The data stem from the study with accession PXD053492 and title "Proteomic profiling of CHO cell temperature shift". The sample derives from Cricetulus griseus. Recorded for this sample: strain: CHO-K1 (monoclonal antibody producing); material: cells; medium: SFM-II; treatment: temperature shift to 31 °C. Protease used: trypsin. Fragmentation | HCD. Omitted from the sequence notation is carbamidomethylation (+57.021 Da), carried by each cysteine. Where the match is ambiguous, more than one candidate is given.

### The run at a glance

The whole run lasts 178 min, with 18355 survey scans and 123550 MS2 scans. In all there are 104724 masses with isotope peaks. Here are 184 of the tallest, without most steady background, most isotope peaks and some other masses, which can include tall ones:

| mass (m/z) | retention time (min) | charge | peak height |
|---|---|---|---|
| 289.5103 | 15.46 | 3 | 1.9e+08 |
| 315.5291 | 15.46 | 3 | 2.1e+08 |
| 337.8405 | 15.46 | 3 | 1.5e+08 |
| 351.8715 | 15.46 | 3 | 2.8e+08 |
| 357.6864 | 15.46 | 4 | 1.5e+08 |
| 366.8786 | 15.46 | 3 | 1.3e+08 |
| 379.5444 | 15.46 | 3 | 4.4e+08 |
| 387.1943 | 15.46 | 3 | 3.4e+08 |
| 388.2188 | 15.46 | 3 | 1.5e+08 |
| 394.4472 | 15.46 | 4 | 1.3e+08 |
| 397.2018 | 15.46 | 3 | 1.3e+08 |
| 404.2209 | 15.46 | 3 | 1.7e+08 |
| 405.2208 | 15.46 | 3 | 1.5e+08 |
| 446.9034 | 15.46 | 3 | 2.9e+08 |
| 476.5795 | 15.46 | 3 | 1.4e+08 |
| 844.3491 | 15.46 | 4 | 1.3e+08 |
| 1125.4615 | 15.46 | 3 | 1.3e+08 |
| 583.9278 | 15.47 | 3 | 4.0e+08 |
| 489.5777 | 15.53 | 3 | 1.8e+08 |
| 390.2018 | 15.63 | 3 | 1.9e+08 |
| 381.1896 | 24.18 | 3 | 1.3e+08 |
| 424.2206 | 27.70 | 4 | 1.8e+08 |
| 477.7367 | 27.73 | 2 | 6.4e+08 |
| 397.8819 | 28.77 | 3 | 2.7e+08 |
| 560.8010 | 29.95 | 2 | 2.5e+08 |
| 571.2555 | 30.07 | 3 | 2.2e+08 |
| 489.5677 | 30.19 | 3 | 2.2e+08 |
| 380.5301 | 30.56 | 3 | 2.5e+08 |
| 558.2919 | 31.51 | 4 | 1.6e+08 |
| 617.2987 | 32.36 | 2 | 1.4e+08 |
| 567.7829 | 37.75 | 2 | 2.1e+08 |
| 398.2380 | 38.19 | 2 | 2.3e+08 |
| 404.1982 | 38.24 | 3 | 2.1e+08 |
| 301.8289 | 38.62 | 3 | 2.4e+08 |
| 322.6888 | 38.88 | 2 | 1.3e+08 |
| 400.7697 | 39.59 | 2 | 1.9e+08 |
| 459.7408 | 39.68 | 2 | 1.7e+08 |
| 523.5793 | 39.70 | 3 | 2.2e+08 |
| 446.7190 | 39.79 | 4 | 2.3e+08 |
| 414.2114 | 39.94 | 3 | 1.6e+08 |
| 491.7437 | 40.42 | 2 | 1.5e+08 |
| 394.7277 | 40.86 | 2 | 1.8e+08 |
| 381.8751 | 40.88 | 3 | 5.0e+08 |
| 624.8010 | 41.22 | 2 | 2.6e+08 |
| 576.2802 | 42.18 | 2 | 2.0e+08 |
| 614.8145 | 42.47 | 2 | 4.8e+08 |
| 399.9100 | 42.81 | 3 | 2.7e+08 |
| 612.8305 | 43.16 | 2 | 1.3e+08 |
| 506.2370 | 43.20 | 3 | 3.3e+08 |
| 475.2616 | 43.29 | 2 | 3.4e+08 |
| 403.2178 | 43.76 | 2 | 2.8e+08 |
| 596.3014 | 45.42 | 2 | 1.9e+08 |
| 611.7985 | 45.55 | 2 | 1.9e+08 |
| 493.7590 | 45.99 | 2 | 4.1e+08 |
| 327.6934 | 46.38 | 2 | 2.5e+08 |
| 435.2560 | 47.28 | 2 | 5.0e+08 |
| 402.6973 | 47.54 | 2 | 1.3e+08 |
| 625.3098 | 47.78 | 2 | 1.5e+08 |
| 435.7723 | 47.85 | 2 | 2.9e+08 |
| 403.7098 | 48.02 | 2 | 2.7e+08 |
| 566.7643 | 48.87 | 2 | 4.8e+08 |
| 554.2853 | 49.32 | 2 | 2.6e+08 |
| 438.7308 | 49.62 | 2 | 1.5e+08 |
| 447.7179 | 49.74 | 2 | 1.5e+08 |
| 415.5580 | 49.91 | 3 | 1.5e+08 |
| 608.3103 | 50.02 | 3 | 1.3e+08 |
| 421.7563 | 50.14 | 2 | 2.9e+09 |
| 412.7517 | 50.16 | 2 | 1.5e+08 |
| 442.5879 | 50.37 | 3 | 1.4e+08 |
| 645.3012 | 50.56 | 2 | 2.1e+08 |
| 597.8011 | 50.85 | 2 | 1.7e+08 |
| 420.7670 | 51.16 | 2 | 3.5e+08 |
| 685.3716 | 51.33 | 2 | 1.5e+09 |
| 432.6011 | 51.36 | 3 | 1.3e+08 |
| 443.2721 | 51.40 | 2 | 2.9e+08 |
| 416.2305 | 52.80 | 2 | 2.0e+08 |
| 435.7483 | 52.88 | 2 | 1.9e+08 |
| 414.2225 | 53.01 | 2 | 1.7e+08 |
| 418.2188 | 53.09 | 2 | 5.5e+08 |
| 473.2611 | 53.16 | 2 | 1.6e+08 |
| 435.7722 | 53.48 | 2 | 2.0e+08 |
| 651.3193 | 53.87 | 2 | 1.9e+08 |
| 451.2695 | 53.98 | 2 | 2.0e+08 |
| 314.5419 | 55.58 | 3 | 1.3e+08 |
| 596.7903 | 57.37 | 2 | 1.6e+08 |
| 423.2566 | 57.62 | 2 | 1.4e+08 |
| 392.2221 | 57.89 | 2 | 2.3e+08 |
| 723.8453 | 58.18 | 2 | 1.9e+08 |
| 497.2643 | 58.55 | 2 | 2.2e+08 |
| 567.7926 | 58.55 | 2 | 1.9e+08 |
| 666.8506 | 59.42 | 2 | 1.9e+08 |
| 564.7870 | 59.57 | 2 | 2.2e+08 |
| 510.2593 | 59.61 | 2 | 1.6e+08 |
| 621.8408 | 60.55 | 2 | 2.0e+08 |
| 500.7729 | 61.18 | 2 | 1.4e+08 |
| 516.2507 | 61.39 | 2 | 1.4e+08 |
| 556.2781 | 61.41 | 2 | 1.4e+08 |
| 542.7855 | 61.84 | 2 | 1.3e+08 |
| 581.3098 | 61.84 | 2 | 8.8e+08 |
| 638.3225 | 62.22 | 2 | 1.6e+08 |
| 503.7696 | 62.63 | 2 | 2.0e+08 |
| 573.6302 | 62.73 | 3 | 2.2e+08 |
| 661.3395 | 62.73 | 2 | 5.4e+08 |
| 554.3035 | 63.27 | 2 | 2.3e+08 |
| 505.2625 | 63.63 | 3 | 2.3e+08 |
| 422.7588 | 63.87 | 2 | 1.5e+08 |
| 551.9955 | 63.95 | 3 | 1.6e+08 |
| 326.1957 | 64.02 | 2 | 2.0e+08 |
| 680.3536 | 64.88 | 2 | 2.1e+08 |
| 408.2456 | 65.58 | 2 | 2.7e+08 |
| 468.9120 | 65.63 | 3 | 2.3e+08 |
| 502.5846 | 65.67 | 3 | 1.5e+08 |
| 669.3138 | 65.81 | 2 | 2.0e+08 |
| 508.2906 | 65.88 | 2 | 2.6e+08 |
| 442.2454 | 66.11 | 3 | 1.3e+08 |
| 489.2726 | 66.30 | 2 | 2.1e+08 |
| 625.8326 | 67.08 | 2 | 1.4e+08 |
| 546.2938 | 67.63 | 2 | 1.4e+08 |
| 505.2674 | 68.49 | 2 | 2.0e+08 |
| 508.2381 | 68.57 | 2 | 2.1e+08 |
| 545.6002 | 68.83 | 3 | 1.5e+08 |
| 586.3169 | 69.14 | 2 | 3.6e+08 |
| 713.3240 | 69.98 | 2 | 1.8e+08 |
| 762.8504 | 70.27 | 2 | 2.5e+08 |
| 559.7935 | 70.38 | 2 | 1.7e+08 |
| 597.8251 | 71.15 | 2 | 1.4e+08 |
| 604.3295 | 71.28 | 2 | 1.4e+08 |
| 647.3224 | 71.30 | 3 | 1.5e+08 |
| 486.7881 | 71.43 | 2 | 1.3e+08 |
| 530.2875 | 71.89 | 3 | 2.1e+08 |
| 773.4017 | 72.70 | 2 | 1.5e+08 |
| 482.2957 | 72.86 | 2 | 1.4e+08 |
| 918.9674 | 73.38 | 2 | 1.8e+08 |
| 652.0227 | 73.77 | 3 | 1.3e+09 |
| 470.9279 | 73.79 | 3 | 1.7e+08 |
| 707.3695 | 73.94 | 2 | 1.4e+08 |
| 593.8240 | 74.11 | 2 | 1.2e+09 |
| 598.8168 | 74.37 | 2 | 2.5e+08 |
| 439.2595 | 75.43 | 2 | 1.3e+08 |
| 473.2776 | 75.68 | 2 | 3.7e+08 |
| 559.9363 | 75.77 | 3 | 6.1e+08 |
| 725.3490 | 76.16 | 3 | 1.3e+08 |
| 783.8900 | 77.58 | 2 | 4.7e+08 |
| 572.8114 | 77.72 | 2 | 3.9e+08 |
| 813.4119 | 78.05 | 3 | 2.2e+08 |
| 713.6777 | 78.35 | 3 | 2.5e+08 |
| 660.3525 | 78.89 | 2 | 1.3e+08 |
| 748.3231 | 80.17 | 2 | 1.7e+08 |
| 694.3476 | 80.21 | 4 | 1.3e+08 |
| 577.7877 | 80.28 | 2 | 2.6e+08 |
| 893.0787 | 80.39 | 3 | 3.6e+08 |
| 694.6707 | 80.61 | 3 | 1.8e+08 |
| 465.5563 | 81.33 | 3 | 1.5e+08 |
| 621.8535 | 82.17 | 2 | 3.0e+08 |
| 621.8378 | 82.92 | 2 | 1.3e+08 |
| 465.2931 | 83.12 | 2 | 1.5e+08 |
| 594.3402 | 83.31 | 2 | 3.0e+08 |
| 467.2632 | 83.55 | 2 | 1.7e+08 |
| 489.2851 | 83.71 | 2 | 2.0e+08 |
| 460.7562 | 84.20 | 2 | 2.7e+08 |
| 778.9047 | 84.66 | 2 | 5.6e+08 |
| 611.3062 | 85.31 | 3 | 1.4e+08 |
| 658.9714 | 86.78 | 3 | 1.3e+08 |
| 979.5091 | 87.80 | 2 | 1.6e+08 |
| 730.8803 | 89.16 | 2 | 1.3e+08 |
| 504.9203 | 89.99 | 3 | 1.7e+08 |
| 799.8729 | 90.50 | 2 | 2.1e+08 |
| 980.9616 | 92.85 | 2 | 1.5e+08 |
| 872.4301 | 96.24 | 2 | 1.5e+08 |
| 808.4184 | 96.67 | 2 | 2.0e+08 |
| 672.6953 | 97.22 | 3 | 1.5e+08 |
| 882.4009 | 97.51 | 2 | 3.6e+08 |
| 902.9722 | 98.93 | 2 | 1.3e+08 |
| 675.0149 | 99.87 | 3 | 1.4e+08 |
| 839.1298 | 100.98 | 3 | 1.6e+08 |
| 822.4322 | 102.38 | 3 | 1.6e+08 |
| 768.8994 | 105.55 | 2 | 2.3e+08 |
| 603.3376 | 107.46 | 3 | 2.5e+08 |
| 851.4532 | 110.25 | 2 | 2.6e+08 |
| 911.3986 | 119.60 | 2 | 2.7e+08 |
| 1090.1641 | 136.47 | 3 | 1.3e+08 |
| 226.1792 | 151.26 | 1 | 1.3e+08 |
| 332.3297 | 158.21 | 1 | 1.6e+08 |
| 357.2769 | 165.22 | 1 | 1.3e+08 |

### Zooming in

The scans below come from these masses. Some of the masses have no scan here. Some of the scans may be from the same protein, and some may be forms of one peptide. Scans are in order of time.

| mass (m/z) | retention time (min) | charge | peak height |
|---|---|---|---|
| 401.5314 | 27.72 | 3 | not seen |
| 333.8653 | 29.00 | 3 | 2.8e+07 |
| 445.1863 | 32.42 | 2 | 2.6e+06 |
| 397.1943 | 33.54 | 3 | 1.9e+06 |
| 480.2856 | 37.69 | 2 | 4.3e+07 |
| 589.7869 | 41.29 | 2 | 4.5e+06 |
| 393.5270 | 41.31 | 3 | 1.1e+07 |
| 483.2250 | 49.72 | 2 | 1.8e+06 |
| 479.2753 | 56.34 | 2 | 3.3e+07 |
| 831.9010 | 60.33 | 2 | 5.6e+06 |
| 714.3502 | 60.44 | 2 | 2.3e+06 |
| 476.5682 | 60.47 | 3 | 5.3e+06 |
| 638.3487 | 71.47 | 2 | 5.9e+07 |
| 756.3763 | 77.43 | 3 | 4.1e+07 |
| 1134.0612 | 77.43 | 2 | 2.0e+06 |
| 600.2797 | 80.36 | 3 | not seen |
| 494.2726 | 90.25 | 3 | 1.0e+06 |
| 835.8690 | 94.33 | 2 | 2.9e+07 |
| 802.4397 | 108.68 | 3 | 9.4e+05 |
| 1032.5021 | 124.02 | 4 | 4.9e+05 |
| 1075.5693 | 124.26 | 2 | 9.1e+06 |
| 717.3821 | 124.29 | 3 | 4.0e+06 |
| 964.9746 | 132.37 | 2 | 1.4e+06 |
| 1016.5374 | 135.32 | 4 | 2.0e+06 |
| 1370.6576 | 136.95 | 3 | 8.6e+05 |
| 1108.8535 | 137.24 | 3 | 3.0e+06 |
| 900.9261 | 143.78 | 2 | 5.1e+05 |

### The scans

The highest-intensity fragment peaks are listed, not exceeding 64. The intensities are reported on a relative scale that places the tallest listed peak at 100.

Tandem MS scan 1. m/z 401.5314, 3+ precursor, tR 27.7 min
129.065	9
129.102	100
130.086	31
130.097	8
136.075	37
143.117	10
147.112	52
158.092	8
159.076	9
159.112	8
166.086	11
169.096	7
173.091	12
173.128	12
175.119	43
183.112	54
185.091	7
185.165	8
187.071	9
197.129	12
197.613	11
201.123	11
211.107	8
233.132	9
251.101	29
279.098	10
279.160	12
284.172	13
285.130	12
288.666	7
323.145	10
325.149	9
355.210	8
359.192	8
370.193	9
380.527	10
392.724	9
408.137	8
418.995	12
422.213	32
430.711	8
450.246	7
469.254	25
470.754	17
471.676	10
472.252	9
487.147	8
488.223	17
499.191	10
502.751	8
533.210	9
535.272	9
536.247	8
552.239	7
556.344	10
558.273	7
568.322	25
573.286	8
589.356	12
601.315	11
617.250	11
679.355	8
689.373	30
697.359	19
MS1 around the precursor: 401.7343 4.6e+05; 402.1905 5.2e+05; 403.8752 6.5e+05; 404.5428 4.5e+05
Proposed peptide: QVDYEVNAHK (secure, 99%)
Protein: tRNA N(3)-cytidine methyltransferase (Mettl2a, A0A8C2QNY4)
Ions assigned:
147.112 y1
284.172 y2
355.210 y3
469.254 y4
568.322 y5
697.359 y6
430.711 y7(2+)
488.223 y8(2+)
129.102 y1-H2O
130.086 y1-NH3
679.355 y6-H2O
211.107 b2-NH3
325.149 b3-H2O
617.250 b5-H2O
323.145 internal-NAH
408.137 internal-DYE
422.213 internal-VNAH
136.075 immonium Y

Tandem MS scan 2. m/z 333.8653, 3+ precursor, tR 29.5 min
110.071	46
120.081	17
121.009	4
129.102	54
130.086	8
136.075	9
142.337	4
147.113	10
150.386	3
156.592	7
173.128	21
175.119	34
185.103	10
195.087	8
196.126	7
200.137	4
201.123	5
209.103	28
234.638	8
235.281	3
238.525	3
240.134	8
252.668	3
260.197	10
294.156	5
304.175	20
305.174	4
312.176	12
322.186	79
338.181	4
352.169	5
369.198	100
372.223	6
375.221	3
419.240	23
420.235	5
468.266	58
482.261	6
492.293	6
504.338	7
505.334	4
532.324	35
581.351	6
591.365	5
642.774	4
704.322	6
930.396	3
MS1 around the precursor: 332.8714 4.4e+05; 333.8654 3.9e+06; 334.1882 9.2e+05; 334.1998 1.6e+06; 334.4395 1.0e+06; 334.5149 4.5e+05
Proposed peptide: HALPLVGHR (secure, 99%)
Protein: Protein disulfide-isomerase (H671_8g19557, A0A061HWS2)
Ions assigned:
175.119 y1
312.176 y2
156.592 y2(2+)
369.198 y3
185.103 y3(2+)
468.266 y4
234.638 y4(2+)
581.351 y5
209.103 b2
322.186 b3
419.240 b4
532.324 b5
352.169 y3-NH3
304.175 b3-H2O
195.087 internal-GH
294.156 internal-VGH
110.071 immonium H

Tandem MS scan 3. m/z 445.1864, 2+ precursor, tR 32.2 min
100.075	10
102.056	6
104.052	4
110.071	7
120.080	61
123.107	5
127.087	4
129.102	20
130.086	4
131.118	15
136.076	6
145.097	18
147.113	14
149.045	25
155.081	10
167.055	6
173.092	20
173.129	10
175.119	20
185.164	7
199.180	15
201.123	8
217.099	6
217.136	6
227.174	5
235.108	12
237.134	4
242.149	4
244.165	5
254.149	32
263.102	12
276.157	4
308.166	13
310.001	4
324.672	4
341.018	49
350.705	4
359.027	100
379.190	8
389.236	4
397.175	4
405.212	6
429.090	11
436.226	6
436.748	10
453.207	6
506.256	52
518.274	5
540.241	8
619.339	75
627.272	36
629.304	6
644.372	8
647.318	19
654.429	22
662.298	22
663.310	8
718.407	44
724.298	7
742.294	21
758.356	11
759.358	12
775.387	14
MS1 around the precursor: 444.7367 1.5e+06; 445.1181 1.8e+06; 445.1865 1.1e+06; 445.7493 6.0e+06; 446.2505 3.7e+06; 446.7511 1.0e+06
Proposed peptide: FDSSYDR (secure, 99%)
Protein: peptidylprolyl isomerase (Fkbp9, G3HMQ0)
Ions assigned:
175.119 y1
453.207 y3
540.241 y4
627.272 y5
742.294 y6
263.102 b2
235.108 a2
120.080 immonium F
136.076 immonium Y

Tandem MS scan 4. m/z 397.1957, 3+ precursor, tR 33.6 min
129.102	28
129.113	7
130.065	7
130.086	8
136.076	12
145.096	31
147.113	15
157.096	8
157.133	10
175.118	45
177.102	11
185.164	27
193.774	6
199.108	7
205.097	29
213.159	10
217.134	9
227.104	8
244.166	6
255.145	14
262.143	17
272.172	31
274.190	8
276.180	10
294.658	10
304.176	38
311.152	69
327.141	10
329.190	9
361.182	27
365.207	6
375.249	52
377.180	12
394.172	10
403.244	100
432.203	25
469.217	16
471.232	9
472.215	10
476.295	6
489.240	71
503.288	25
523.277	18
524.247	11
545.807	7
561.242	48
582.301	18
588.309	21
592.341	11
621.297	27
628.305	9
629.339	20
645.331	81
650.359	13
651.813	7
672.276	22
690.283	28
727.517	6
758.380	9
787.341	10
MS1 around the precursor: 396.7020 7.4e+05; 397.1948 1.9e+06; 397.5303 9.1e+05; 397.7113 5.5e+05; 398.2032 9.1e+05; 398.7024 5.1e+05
Proposed peptide: RFVPEECPR (secure, 99%)
Protein: peptidylprolyl isomerase (Fkbp9, G3HMQ0)
Ions assigned:
175.118 y1
272.172 y2
432.203 y3
561.242 y4
690.283 y5
787.341 y6
394.172 y6(2+)
304.176 b2
403.244 b3
629.339 b5
758.380 b6
255.145 y2-NH3
672.276 y5-H2O
129.113 a1
276.180 a2
375.249 a3
Looks chimeric with: FGVQADR (2+), giving b2 205.097, y3 361.182, y4 489.240, y5 588.309, y6 645.331

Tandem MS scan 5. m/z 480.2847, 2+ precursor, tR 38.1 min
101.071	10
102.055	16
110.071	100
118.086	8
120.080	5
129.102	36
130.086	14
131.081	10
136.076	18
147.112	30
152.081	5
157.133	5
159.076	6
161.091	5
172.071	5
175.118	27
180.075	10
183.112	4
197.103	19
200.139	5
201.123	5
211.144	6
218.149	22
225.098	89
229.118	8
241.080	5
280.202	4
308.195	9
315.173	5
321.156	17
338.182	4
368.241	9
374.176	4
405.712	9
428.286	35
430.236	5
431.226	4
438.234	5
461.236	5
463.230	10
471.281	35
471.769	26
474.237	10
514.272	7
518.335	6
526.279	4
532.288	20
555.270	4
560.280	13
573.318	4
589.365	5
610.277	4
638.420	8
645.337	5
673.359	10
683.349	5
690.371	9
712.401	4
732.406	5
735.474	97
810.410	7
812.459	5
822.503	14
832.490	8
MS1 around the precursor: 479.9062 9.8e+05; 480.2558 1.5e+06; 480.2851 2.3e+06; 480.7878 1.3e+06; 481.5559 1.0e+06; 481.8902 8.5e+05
Proposed peptide: HSPPIPLAK (secure, 99%)
Protein: Protein disulfide-isomerase (H671_8g19557, A0A061HWS2)
Ions assigned:
147.112 y1
218.149 y2
428.286 y4
638.420 y6
735.474 y7
368.241 y7(2+)
822.503 y8
225.098 b2
532.288 b5
315.173 b6(2+)
129.102 y1-H2O
130.086 y1-NH3
200.139 y2-H2O
201.123 y2-NH3
514.272 b5-H2O
197.103 a2
471.281 prec-H2O(2+)
471.769 prec-NH3(2+)
211.144 internal-PI
308.195 internal-PPI
518.335 internal-PPIPL
589.365 internal-PPIPLA
110.071 immonium H

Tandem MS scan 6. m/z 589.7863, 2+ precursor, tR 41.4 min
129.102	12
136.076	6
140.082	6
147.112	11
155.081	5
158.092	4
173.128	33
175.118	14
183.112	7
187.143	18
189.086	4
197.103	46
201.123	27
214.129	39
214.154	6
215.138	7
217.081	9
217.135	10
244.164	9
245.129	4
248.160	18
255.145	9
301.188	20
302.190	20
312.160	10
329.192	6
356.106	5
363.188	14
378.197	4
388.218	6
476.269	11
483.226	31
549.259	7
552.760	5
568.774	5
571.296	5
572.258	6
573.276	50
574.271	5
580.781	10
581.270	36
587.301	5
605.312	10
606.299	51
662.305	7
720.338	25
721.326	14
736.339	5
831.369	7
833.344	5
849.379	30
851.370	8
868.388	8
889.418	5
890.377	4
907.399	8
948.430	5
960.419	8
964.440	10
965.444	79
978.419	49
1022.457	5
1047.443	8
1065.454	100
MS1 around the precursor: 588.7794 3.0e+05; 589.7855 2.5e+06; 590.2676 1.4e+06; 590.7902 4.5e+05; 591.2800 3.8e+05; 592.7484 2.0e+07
Proposed peptide: GRPFDYNGPR (secure, 99%)
Protein: Protein disulfide-isomerase (H671_8g19557, A0A061HWS2)
Ions assigned:
175.118 y1
329.192 y3
606.299 y5
721.326 y6
868.388 y7
965.444 y8
483.226 y8(2+)
214.129 b2
573.276 b5
736.339 b6
907.399 b8
158.092 y1-NH3
255.145 y2-NH3
851.370 y7-NH3
552.760 y9-NH3(2+)
197.103 b2-NH3
890.377 b8-NH3
580.781 prec-H2O(2+)
581.270 prec-NH3(2+)
155.081 internal-GP
217.135 internal-PF-CO
245.129 internal-PF
136.076 immonium Y
Looks chimeric with: ISEEDELDTK (2+), giving y1 147.112, b2 201.123, y2 248.160, y3 363.188, y4 476.269, y5 605.312, y6 720.338, y7 849.379, y8 978.419, y9 1065.454

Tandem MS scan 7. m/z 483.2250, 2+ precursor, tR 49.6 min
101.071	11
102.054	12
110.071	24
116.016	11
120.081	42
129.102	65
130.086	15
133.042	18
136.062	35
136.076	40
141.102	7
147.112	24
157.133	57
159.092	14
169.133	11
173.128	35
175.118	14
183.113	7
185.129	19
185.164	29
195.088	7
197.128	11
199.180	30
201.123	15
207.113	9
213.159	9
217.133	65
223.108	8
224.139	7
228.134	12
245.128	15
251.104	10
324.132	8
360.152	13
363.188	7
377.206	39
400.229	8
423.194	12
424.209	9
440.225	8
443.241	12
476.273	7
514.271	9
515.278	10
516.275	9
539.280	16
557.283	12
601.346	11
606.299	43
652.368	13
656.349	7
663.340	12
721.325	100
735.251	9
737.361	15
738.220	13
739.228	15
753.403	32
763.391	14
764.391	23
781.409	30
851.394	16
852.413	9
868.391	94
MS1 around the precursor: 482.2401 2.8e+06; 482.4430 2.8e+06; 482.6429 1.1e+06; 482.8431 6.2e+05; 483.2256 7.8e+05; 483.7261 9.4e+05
Against scan 6, this peptide measures about 213.12 Da lighter. The peaks in common include scan 6's y1, y5, y6 and y7. Shifted by that mass: that scan's b5 to 360.152 (b3 here).
Proposed peptide: PFDYNGPR (secure, 98%)
Protein: Protein disulfide-isomerase (H671_8g19557, A0A061HWS2)
Ions assigned:
175.118 y1
443.241 y4
606.299 y5
721.325 y6
868.391 y7
245.128 b2
360.152 b3
217.133 a2
120.081 immonium F
136.076 immonium Y

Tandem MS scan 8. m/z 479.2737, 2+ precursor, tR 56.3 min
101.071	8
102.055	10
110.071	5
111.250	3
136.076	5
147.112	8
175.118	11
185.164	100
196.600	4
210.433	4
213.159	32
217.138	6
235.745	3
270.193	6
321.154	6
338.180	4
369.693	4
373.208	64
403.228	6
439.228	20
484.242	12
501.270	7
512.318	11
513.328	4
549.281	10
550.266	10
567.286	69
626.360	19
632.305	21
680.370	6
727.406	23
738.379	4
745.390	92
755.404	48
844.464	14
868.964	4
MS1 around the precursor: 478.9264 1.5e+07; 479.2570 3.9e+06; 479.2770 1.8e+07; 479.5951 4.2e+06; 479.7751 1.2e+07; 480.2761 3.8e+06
Proposed peptide: LVLMQPEK (secure, 99%)
Protein: Protein disulfide-isomerase (H671_8g19557, A0A061HWS2)
Ions assigned:
147.112 y1
373.208 y3
501.270 y4
632.305 y5
745.390 y6
844.464 y7
213.159 b2
484.242 y4-NH3
185.164 a2
101.071 immonium Q
102.055 immonium E

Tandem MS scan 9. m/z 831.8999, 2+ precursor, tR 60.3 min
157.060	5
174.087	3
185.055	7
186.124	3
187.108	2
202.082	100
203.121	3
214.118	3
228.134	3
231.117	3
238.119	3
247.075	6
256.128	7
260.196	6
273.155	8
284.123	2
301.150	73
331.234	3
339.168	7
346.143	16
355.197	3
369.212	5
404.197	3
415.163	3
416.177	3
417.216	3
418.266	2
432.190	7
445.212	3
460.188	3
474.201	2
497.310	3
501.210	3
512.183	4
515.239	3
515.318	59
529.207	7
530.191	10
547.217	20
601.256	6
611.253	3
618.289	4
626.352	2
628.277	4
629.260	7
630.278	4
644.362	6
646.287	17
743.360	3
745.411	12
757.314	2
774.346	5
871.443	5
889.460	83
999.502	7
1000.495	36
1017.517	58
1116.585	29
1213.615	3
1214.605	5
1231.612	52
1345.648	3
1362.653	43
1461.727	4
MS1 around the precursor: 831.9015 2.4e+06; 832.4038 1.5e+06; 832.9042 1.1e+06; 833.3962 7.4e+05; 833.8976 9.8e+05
Proposed peptide: SNVMDVQGSTEPSAIK (secure, 99%)
Protein: Protein disulfide-isomerase (H671_8g19557, A0A061HWS2)
Ions assigned:
260.196 y2
331.234 y3
418.266 y4
515.318 y5
644.362 y6
745.411 y7
889.460 y9
1017.517 y10
1116.585 y11
1231.612 y12
1362.653 y13
1461.727 y14
202.082 b2
301.150 b3
432.190 b4
547.217 b5
646.287 b6
774.346 b7
497.310 y5-H2O
626.352 y6-H2O
871.443 y9-H2O
999.502 y10-H2O
1000.495 y10-NH3
1213.615 y12-H2O
185.055 b2-NH3
284.123 b3-NH3
415.163 b4-NH3
529.207 b5-H2O
530.191 b5-NH3
628.277 b6-H2O
629.260 b6-NH3
757.314 b7-NH3
174.087 a2
273.155 a3
404.197 a4
618.289 a6
186.124 internal-NV-CO
203.121 internal-VM-CO
214.118 internal-NV
228.134 internal-VQ
231.117 internal-VM
238.119 internal-PSA-H2O
247.075 internal-MD
256.128 internal-PSA
346.143 internal-VMD
369.212 internal-PSAI
445.212 internal-VMDV
460.188 internal-NVMD
474.201 internal-MDVQ

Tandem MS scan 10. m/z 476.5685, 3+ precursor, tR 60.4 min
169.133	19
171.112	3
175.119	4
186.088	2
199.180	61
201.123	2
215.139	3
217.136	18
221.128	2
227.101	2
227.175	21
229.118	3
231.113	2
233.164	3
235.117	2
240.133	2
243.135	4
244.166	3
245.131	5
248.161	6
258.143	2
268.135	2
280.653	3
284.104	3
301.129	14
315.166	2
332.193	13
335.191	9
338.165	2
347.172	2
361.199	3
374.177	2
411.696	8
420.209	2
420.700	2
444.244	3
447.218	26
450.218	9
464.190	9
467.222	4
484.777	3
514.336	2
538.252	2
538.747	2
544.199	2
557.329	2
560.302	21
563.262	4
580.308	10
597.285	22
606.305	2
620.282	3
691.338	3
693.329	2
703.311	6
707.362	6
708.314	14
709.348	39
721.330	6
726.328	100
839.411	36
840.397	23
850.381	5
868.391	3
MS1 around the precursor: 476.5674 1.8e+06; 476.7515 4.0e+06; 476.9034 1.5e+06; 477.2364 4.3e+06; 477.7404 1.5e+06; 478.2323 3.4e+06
Proposed peptide: YHYVGTFLDGQK (secure, 99%)
Protein: peptidylprolyl isomerase (Fkbp9, G3HMQ0)
Ions assigned:
332.193 y3
447.218 y4
560.302 y5
280.653 y5(2+)
707.362 y6
301.129 b2
464.190 b3
563.262 b4
620.282 b5
721.330 b6
868.391 b7
258.143 y2-NH3
315.166 y3-NH3
703.311 b6-H2O
850.381 b7-H2O
693.329 a6
840.397 a7
Looks chimeric with: LLEFDSTK (2+), giving b2 227.175, y2 248.161, y3 335.191, y4 450.218, y5 597.285, y6 726.328, y7 839.411

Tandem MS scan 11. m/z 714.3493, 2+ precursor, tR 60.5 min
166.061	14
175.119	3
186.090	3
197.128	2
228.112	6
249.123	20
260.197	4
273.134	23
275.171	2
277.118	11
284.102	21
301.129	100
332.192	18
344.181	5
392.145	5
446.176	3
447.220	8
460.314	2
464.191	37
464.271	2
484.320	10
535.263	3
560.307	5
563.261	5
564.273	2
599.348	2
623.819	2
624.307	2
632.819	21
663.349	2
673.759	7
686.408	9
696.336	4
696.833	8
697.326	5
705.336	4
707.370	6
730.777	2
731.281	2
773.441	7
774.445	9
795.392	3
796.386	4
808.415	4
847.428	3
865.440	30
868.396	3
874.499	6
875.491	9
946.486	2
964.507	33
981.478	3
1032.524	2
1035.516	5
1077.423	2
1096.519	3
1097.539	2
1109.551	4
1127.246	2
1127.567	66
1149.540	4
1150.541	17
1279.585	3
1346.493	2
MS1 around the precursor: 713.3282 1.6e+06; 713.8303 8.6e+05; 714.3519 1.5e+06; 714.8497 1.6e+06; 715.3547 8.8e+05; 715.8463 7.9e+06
Same neutral mass as scan 10, in a different charge state and at about the same time. Recurring here: that scan's b2, b3, b4, b7, y3, y4, y5 and y6.
Proposed peptide: YHYVGTFLDGQK (secure, 99%)
Protein: peptidylprolyl isomerase (Fkbp9, G3HMQ0)
Ions assigned:
275.171 y2
332.192 y3
447.220 y4
560.307 y5
707.370 y6
808.415 y7
865.440 y8
964.507 y9
1127.567 y10
632.819 y11(2+)
301.129 b2
464.191 b3
563.261 b4
868.396 b7
981.478 b8
1096.519 b9
847.428 y8-H2O
946.486 y9-H2O
1109.551 y10-H2O
623.819 y11-H2O(2+)
624.307 y11-NH3(2+)
446.176 b3-H2O
273.134 a2
535.263 a4
705.336 prec-H2O(2+)
249.123 internal-TF
Looks chimeric with: FEDCTSPETVIK (2+), giving y2 260.197, b2 277.118, b3 392.145, y4 460.314, y6 686.408, y7 773.441, y10 1149.540

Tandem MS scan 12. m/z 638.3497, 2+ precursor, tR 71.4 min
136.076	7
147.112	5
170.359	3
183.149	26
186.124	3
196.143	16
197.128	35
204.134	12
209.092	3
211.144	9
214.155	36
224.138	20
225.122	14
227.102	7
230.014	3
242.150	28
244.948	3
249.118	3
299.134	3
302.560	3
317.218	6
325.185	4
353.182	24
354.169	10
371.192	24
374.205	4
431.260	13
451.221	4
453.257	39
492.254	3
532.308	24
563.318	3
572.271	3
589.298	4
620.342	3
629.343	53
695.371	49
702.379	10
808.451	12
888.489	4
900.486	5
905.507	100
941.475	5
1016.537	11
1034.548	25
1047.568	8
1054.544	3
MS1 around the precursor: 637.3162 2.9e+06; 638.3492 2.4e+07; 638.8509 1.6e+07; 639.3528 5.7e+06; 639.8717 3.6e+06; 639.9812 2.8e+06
Proposed peptide: QLEPIYTNLGK (secure, 99%)
Protein: Protein disulfide-isomerase (H671_8g19557, A0A061HWS2)
Ions assigned:
147.112 y1
204.134 y2
317.218 y3
431.260 y4
532.308 y5
695.371 y6
808.451 y7
905.507 y8
453.257 y8(2+)
1034.548 y9
242.150 b2
371.192 b3
186.124 y2-H2O
1016.537 y9-H2O
224.138 b2-H2O
225.122 b2-NH3
353.182 b3-H2O
354.169 b3-NH3
451.221 b4-NH3
563.318 b5-H2O
941.475 b8-H2O
1054.544 b9-H2O
214.155 a2
629.343 prec-H2O(2+)
183.149 internal-PI-CO
209.092 internal-EP-H2O
211.144 internal-PI
227.102 internal-EP
374.205 internal-PIY
589.298 internal-PIYTN
702.379 internal-PIYTNL
136.076 immonium Y

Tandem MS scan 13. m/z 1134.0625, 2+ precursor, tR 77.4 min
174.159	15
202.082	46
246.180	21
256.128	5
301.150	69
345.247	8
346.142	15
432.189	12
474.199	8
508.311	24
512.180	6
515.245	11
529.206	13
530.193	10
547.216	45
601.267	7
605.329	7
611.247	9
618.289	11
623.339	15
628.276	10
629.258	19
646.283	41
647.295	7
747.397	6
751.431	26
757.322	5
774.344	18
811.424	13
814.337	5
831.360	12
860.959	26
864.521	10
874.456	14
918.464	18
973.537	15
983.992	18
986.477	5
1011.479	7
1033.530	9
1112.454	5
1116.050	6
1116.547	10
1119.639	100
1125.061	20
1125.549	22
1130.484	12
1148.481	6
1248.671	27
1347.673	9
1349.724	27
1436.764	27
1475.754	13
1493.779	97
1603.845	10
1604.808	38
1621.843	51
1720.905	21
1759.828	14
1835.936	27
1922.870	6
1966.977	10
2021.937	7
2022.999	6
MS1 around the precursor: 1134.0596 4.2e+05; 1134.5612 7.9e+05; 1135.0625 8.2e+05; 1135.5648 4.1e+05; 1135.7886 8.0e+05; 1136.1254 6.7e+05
Relative to scan 9, the neutral mass is about 604.33 Da heavier. Recurring here: scan 9's b2, b3, b4, b5, b6 and b7. Shifted by that mass: scan 9's y2 to 864.521 (y7 here), y5 to 1119.639 (y10 here), y6 to 1248.671 (y11 here), y7 to 1349.724 (y12 here), y9 to 1493.779 (y14 here).
Proposed peptide: SNVMDVQGSTEPSAIKDYVVK (secure, 99%)
Protein: Protein disulfide-isomerase (H671_8g19557, A0A061HWS2)
Ions assigned:
246.180 y2
345.247 y3
508.311 y4
623.339 y5
751.431 y6
864.521 y7
1119.639 y10
1248.671 y11
1349.724 y12
1436.764 y13
1493.779 y14
747.397 y14(2+)
1621.843 y15
811.424 y15(2+)
1720.905 y16
860.959 y16(2+)
1835.936 y17
918.464 y17(2+)
1966.977 y18
983.992 y18(2+)
1033.530 y19(2+)
202.082 b2
301.150 b3
432.189 b4
547.216 b5
646.283 b6
774.344 b7
831.360 b8
1148.481 b11
1759.828 b17
1922.870 b18
2021.937 b19
1011.479 b19(2+)
605.329 y5-H2O
1475.754 y14-H2O
1603.845 y15-H2O
1604.808 y15-NH3
529.206 b5-H2O
530.193 b5-NH3
628.276 b6-H2O
629.258 b6-NH3
757.322 b7-NH3
814.337 b8-NH3
1130.484 b11-H2O
618.289 a6
1125.061 prec-H2O(2+)
1125.549 prec-NH3(2+)
256.128 internal-PSA
346.142 internal-VMD
474.199 internal-MDVQ

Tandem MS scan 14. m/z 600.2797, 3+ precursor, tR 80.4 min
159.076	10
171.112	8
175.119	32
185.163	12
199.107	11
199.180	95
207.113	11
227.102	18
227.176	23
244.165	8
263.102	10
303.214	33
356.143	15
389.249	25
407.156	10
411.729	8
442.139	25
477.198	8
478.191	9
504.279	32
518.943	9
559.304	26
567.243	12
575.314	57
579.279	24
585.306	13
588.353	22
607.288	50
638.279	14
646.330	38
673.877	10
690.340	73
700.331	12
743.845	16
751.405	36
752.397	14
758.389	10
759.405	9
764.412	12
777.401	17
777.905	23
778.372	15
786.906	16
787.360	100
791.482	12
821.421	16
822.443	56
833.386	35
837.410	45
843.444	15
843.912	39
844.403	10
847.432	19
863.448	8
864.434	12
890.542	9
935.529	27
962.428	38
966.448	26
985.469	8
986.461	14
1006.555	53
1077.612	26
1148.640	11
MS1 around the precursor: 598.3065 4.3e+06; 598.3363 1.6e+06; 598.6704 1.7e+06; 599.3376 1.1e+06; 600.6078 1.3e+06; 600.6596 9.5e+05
Proposed peptide: KFAMEPEEFDADTLR (secure, 99%)
Protein: Protein disulfide-isomerase (H671_8g19557, A0A061HWS2)
Ions assigned:
175.119 y1
389.249 y3
504.279 y4
575.314 y5
690.340 y6
837.410 y7
966.448 y8
607.288 b5
833.386 b7
962.428 b8
356.143 internal-EPE

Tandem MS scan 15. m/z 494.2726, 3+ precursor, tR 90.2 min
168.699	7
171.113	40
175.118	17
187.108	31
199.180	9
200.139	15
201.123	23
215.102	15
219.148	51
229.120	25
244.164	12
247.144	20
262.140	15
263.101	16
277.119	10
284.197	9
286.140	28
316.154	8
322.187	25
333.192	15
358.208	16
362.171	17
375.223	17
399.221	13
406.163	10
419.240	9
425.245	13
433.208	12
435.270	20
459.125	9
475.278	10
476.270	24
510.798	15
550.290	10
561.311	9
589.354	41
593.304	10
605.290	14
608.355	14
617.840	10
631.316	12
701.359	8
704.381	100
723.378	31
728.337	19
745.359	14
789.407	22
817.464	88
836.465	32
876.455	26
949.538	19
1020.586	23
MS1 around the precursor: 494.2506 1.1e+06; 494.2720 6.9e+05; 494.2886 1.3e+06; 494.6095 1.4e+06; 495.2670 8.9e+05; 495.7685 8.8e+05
Proposed peptide: VFDVALLDLHNPK (secure, 99%)
Protein: peptidylprolyl isomerase (Fkbp9, G3HMQ0)
Ions assigned:
244.164 y2
358.208 y3
608.355 y5
723.378 y6
836.465 y7
949.538 y8
475.278 y8(2+)
1020.586 y9
510.798 y9(2+)
617.840 y11(2+)
247.144 b2
362.171 b3
219.148 a2
284.197 internal-VAL
286.140 internal-DVA
399.221 internal-DVAL
433.208 internal-FDVA

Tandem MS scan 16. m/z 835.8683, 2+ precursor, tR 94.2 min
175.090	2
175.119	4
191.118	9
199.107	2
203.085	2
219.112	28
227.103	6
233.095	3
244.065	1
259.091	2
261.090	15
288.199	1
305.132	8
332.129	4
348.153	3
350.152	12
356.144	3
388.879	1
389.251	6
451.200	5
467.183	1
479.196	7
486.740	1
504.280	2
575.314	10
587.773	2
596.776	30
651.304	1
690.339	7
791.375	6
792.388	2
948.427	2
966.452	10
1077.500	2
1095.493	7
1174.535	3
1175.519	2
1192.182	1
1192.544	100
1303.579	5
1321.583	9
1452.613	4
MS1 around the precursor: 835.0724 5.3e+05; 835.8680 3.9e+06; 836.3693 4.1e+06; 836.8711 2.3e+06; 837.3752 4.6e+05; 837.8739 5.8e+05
Against scan 14, the neutral mass is about 128.10 Da lighter. Shared peaks include that scan's y1, y3, y4, y5, y6 and y8. Moved by the same mass: scan 14's b5 to 479.196 (b4 here).
Proposed peptide: FAMEPEEFDADTLR (secure, 99%)
Protein: Protein disulfide-isomerase (H671_8g19557, A0A061HWS2)
Ions assigned:
175.119 y1
288.199 y2
389.251 y3
504.280 y4
575.314 y5
690.339 y6
966.452 y8
1095.493 y9
1192.544 y10
596.776 y10(2+)
1321.583 y11
1452.613 y12
219.112 b2
350.152 b3
479.196 b4
1174.535 y10-H2O
1175.519 y10-NH3
587.773 y10-H2O(2+)
1303.579 y11-H2O
191.118 a2
451.200 a4
175.090 internal-AM-CO
199.107 internal-EP-CO
203.085 internal-AM
227.103 internal-EP
233.095 internal-ME-CO
259.091 internal-EE
261.090 internal-ME
332.129 internal-AME
356.144 internal-EPE

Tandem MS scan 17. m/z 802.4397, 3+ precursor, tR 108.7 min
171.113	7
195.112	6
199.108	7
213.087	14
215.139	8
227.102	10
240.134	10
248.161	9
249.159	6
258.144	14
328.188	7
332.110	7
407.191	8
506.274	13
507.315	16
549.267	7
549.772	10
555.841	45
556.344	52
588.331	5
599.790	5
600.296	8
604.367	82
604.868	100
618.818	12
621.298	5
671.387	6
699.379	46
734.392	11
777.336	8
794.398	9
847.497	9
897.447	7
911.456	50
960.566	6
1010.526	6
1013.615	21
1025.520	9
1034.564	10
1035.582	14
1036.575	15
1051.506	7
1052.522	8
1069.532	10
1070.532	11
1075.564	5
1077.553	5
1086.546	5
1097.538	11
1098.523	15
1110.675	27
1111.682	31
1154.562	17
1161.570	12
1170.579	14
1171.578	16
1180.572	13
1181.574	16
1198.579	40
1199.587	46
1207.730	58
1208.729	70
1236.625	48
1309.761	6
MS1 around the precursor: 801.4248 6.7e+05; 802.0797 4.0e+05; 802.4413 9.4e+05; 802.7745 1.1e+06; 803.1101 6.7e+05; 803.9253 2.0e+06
Proposed peptide: VREVSQPDWTPPPEVTLLLTK (probable, 90%)
Protein: Protein disulfide-isomerase (H671_8g19557, A0A061HWS2)
Ions assigned:
248.161 y2
1013.615 y9
507.315 y9(2+)
1110.675 y10
555.841 y10(2+)
1207.730 y11
604.367 y11(2+)
1075.564 y19(2+)
699.379 b6
911.456 b8
1097.538 b9
549.267 b9(2+)
1198.579 b10
599.790 b10(2+)
1180.572 b10-H2O
1181.574 b10-NH3
556.344 y10(2+) iso1
600.296 b10(2+) iso1
604.868 y11(2+) iso1
1111.682 y10 iso1
1199.587 b10 iso1
1208.729 y11 iso1

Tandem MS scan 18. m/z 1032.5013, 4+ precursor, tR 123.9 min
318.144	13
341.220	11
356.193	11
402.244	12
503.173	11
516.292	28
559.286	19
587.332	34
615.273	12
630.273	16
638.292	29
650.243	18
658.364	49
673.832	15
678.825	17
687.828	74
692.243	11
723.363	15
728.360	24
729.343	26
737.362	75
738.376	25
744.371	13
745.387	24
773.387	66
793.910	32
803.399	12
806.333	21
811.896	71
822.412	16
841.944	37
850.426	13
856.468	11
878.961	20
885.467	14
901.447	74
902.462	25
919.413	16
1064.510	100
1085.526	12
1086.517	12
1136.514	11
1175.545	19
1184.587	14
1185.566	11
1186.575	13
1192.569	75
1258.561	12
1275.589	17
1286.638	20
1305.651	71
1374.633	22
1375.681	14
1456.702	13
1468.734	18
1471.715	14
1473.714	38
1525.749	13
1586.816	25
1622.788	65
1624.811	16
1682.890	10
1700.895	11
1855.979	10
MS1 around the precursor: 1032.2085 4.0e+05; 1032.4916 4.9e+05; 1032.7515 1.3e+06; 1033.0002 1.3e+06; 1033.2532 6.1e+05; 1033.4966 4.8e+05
Proposed peptide: QVQEFLKDGDDVVIIGVFQGDSDPGYLQYQDAANNLR (secure, 99%)
Protein: Protein disulfide-isomerase (H671_8g19557, A0A061HWS2)
Ions assigned:
402.244 y3
516.292 y4
587.332 y5
658.364 y6
773.387 y7
901.447 y8
1064.510 y9
1192.569 y10
1305.651 y11
1468.734 y12
1525.749 y13
1622.788 y14
811.896 y14(2+)
1136.514 y20(2+)
356.193 b3
745.387 b6
1275.589 b11
638.292 b11(2+)
1374.633 b12
687.828 b12(2+)
1473.714 b13
737.362 b13(2+)
1586.816 b14
793.910 b14(2+)
878.961 b16(2+)
1855.979 b17
1175.545 y10-NH3
803.399 y14-NH3(2+)
615.273 b5-NH3
728.360 b6-NH3
856.468 b7-NH3
1258.561 b11-NH3
678.825 b12-H2O(2+)
1456.702 b13-NH3
841.944 b15-NH3(2+)
1186.575 b22-H2O(2+)
318.144 internal-PGY
559.286 internal-PGYLQ

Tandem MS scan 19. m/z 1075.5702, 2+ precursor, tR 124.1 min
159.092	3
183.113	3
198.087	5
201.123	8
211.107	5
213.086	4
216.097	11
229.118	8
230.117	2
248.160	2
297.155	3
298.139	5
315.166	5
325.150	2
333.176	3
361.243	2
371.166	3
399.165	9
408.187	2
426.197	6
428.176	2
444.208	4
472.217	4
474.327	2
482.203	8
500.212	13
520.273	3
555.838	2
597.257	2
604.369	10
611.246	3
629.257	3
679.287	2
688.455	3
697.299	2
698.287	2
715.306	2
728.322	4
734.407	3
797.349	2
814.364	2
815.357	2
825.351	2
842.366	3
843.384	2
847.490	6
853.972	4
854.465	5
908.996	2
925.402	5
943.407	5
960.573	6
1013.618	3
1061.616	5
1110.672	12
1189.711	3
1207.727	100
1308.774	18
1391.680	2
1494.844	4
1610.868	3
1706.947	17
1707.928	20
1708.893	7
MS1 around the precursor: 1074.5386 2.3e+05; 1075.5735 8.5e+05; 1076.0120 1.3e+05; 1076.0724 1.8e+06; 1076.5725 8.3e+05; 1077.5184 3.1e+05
Relative to scan 17, this peptide measures about 255.17 Da lighter. The peaks in common include that scan's y2, y9, y10, y10(2+), y11 and y11(2+). Moved by the same mass: that scan's b6 to 444.208 (b4 here), b9 to 842.366 (b7 here), b10 to 943.407 (b8 here).
Proposed peptide: EVSQPDWTPPPEVTLLLTK (secure, 99%)
Protein: Protein disulfide-isomerase (H671_8g19557, A0A061HWS2)
Ions assigned:
248.160 y2
361.243 y3
474.327 y4
688.455 y6
1013.618 y9
1110.672 y10
555.838 y10(2+)
1207.727 y11
604.369 y11(2+)
1308.774 y12
1494.844 y13
1706.947 y15
853.972 y15(2+)
229.118 b2
444.208 b4
842.366 b7
943.407 b8
1189.711 y11-H2O
908.996 y16-H2O(2+)
211.107 b2-H2O
298.139 b3-H2O
426.197 b4-H2O
925.402 b8-H2O
201.123 a2
198.087 internal-SQ-H2O
213.086 internal-PD
216.097 internal-SQ
297.155 internal-VSQ-H2O
315.166 internal-VSQ
399.165 internal-PDW
428.176 internal-SQPD
500.212 internal-PDWT
520.273 internal-PPPEV
159.092 immonium W

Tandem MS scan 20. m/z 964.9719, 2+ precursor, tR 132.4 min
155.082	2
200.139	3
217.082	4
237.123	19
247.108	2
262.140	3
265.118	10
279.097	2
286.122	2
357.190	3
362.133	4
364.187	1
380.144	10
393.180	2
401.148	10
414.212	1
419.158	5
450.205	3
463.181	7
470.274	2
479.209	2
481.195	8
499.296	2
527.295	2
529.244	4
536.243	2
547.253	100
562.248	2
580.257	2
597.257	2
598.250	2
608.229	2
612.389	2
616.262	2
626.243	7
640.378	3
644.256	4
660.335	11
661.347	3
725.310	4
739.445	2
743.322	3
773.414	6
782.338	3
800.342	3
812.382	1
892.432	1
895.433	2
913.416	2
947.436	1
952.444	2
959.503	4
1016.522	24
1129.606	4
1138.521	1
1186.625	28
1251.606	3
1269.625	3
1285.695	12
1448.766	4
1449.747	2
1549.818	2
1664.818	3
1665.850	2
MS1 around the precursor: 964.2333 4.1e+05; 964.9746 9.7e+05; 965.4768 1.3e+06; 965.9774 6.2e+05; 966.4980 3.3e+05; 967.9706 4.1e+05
Proposed peptide: TYDTYVGIGWLIPGMDK (secure, 99%)
Protein: peptidylprolyl isomerase (Fkbp9, G3HMQ0)
Ions assigned:
262.140 y2
393.180 y3
450.205 y4
547.253 y5
660.335 y6
773.414 y7
959.503 y8
1016.522 y9
1129.606 y10
1186.625 y11
1285.695 y12
1448.766 y13
1549.818 y14
1664.818 y15
265.118 b2
380.144 b3
481.195 b4
644.256 b5
743.322 b6
800.342 b7
913.416 b8
1269.625 b11
529.244 y5-H2O
247.108 b2-H2O
362.133 b3-H2O
463.181 b4-H2O
626.243 b5-H2O
725.310 b6-H2O
782.338 b7-H2O
895.433 b8-H2O
952.444 b9-H2O
1138.521 b10-H2O
1251.606 b11-H2O
237.123 a2
616.262 a5
155.082 internal-PG
217.082 internal-DT
279.097 internal-YD
286.122 internal-PGM
357.190 internal-IGW
364.187 internal-TYV
401.148 internal-PGMD
414.212 internal-GIGW
470.274 internal-IGWL
479.209 internal-DTYV

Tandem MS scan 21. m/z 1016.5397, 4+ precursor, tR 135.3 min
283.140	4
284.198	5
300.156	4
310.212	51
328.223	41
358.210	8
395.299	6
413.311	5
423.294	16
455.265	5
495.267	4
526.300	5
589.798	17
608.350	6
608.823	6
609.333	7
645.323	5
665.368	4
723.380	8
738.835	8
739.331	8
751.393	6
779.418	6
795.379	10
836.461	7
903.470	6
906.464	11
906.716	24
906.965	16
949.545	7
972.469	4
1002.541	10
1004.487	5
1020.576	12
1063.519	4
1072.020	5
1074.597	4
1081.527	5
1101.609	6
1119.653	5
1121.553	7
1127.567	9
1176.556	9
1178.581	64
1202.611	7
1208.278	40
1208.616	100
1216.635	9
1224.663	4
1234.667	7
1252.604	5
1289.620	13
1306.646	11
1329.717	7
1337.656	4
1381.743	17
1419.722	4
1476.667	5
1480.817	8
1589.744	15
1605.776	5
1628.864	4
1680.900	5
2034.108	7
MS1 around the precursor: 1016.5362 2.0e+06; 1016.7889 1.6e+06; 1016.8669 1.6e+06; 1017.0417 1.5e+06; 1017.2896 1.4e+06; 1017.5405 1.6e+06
Relative to scan 15, this peptide measures about 2582.33 Da heavier. The peaks in common include that scan's y3, y5, y6, y7, y8 and y9.
Proposed peptide: IITIPPFLAYGEEGDGKDIPGQASLVFDVALLDLHNPK (probable, 90%)
Protein: peptidylprolyl isomerase (Fkbp9, G3HMQ0)
Ions assigned:
358.210 y3
495.267 y4
608.350 y5
723.380 y6
836.461 y7
949.545 y8
1020.576 y9
1119.653 y10
1234.667 y11
1381.743 y12
1480.817 y13
1680.900 y15
2034.108 y19
1208.278 y34(3+)
328.223 b3
609.333 y11-NH3(2+)
310.212 b3-H2O
423.294 b4-H2O
283.140 internal-PGQ
284.198 internal-VAL
455.265 internal-IPPF
526.300 internal-PPFLA
1208.616 y34(3+) iso1
Looks chimeric with: DKTISSSLAVVDLIDAIQPGCINYDLVK (3+), giving y6 751.393, b9 903.470, b10 1002.541, y9 1081.527, b11 1101.609, y10 1178.581, b12 1216.635, y11 1306.646, b13 1329.717, y12 1419.722, b16 1628.864

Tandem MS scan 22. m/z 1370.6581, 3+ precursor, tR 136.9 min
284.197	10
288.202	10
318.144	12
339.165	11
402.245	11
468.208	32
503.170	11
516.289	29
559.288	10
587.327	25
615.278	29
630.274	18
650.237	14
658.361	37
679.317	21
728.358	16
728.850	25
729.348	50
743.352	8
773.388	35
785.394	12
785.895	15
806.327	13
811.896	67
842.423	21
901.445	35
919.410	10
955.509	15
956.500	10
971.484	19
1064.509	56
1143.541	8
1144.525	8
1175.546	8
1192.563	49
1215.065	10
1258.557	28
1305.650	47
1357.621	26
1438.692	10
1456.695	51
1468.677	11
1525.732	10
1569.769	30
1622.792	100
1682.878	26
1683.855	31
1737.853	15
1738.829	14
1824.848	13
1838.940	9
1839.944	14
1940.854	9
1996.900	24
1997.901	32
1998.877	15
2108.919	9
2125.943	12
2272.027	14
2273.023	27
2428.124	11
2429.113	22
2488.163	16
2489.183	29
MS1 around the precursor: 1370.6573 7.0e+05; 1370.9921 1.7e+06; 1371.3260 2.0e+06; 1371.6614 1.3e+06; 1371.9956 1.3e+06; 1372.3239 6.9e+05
Compared with scan 18, this peptide measures about 17.02 Da lighter. Recurring here: that scan's y7, y8, y9, y10, y11, y13, y14 and y14(2+). Shifted by that mass, divided by the ion's charge: that scan's b3 to 339.165, b6 to 728.358, b11 to 1258.557, b12 to 1357.621, b12(2+) to 679.317.
Proposed peptide: [Gln->pyro-Glu]-QVQEFLKDGDDVVIIGVFQGDSDPGYLQYQDAANNLR (secure, 99%)
Protein: Protein disulfide-isomerase (H671_8g19557, A0A061HWS2)
Ions assigned:
288.202 y2
402.245 y3
516.289 y4
587.327 y5
658.361 y6
773.388 y7
901.445 y8
1064.509 y9
1192.563 y10
1305.650 y11
1525.732 y13
1622.792 y14
811.896 y14(2+)
1824.848 y16
1996.900 y18
2272.027 y20
2428.124 y22
339.165 b3
468.208 b4
615.278 b5
728.358 b6
971.484 b8
1143.541 b10
1258.557 b11
1357.621 b12
679.317 b12(2+)
1456.695 b13
728.850 b13(2+)
1569.769 b14
785.394 b14(2+)
1682.878 b15
1838.940 b17
2488.163 b23
1175.546 y10-NH3
1438.692 b13-H2O
284.197 internal-IIG
318.144 internal-PGY
559.288 internal-PGYLQ
785.895 b14(2+) iso1
1839.944 b17 iso1
1997.901 y18 iso1
2273.023 y20 iso1
2429.113 y22 iso1
2489.183 b23 iso1

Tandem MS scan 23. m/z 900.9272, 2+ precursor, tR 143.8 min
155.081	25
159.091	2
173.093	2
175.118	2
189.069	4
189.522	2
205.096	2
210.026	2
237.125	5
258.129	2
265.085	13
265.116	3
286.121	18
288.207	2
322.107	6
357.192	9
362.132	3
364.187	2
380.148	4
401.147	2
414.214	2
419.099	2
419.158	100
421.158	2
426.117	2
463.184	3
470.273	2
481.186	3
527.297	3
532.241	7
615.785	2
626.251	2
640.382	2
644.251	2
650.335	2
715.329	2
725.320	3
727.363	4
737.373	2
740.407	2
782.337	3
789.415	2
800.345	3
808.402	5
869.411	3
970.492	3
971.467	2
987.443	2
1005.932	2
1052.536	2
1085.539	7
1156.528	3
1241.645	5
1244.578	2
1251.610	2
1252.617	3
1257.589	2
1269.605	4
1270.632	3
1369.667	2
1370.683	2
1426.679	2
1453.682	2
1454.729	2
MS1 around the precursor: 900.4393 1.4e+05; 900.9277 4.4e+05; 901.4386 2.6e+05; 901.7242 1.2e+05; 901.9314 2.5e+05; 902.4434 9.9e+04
Compared with scan 20, the neutral mass is about 128.09 Da lighter. Shared peaks include that scan's b2, b3, b4, b5, b7 and b11. Shifted by that mass: scan 20's y3 to 265.085 (y2 here), y4 to 322.107 (y3 here), y5 to 419.158 (y4 here), y6 to 532.241 (y5 here).
Proposed peptide: TYDTYVGIGWLIPGMD (secure, 99%)
Protein: peptidylprolyl isomerase (Fkbp9, G3HMQ0)
Ions assigned:
265.085 y2
322.107 y3
419.158 y4
532.241 y5
265.116 b2
380.148 b3
481.186 b4
644.251 b5
800.345 b7
1156.528 b10
1269.605 b11
401.147 y4-H2O
362.132 b3-H2O
463.184 b4-H2O
626.251 b5-H2O
725.320 b6-H2O
782.337 b7-H2O
1251.610 b11-H2O
237.125 a2
155.081 internal-PG
189.069 internal-GM
286.121 internal-PGM
357.192 internal-IGW
364.187 internal-TYV
414.214 internal-GIGW
470.273 internal-IGWL
159.091 immonium W
1252.617 b11-H2O iso1

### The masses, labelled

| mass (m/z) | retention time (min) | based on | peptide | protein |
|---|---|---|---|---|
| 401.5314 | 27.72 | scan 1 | QVDYEVNAHK | Mettl2a |
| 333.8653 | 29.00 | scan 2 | HALPLVGHR | Protein disulfide-isomerase (A0A061HWS2) |
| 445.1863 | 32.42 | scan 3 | FDSSYDR | Fkbp9 |
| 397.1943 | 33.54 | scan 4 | RFVPEECPR | Fkbp9 |
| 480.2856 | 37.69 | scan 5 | HSPPIPLAK | Protein disulfide-isomerase (A0A061HWS2) |
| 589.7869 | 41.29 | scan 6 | GRPFDYNGPR | Protein disulfide-isomerase (A0A061HWS2) |
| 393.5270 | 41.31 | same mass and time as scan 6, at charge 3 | GRPFDYNGPR | Protein disulfide-isomerase (A0A061HWS2) |
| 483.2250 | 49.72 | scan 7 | PFDYNGPR | Protein disulfide-isomerase (A0A061HWS2) |
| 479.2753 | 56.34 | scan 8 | LVLMQPEK | Protein disulfide-isomerase (A0A061HWS2) |
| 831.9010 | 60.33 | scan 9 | SNVMDVQGSTEPSAIK | Protein disulfide-isomerase (A0A061HWS2) |
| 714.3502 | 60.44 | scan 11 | YHYVGTFLDGQK | Fkbp9 |
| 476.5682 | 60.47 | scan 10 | YHYVGTFLDGQK | Fkbp9 |
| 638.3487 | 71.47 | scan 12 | QLEPIYTNLGK | Protein disulfide-isomerase (A0A061HWS2) |
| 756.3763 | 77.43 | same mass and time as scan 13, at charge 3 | SNVMDVQGSTEPSAIKDYVVK | Protein disulfide-isomerase (A0A061HWS2) |
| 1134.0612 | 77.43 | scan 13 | SNVMDVQGSTEPSAIKDYVVK | Protein disulfide-isomerase (A0A061HWS2) |
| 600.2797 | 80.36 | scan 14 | KFAMEPEEFDADTLR | Protein disulfide-isomerase (A0A061HWS2) |
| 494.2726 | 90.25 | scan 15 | VFDVALLDLHNPK | Fkbp9 |
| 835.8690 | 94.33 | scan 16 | FAMEPEEFDADTLR | Protein disulfide-isomerase (A0A061HWS2) |
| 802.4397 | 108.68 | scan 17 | VREVSQPDWTPPPEVTLLLTK | Protein disulfide-isomerase (A0A061HWS2) |
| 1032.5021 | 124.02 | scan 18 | QVQEFLKDGDDVVIIGVFQGDSDPGYLQYQDAANNLR | Protein disulfide-isomerase (A0A061HWS2) |
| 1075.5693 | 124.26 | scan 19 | EVSQPDWTPPPEVTLLLTK | Protein disulfide-isomerase (A0A061HWS2) |
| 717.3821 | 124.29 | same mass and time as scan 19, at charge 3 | EVSQPDWTPPPEVTLLLTK | Protein disulfide-isomerase (A0A061HWS2) |
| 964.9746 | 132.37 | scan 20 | TYDTYVGIGWLIPGMDK | Fkbp9 |
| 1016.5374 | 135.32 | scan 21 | IITIPPFLAYGEEGDGKDIPGQASLVFDVALLDLHNPK | Fkbp9 |
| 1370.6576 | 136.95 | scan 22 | [Gln->pyro-Glu]-QVQEFLKDGDDVVIIGVFQGDSDPGYLQYQDAANNLR | Protein disulfide-isomerase (A0A061HWS2) |
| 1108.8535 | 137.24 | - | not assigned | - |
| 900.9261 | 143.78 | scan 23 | TYDTYVGIGWLIPGMD | Fkbp9 |

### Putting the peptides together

- Scans 2, 5, 6, 7, 8, 9, 12, 13, 14, 16, 17, 18, 19 and 22: 13 peptides of Protein disulfide-isomerase (H671_8g19557, A0A061HWS2). These scans cover residues 889-909, 951-959, 986-995, 1020-1056, 1080-1087, 1096-1125, 1210-1224 and 1285-1295 of its 1370 residues.
- Scans 3, 4, 10, 11, 15, 20, 21 and 23: 7 peptides of peptidylprolyl isomerase (Fkbp9, G3HMQ0). These scans cover residues 41-49, 59-77, 192-208 and 220-257 of its 570 residues.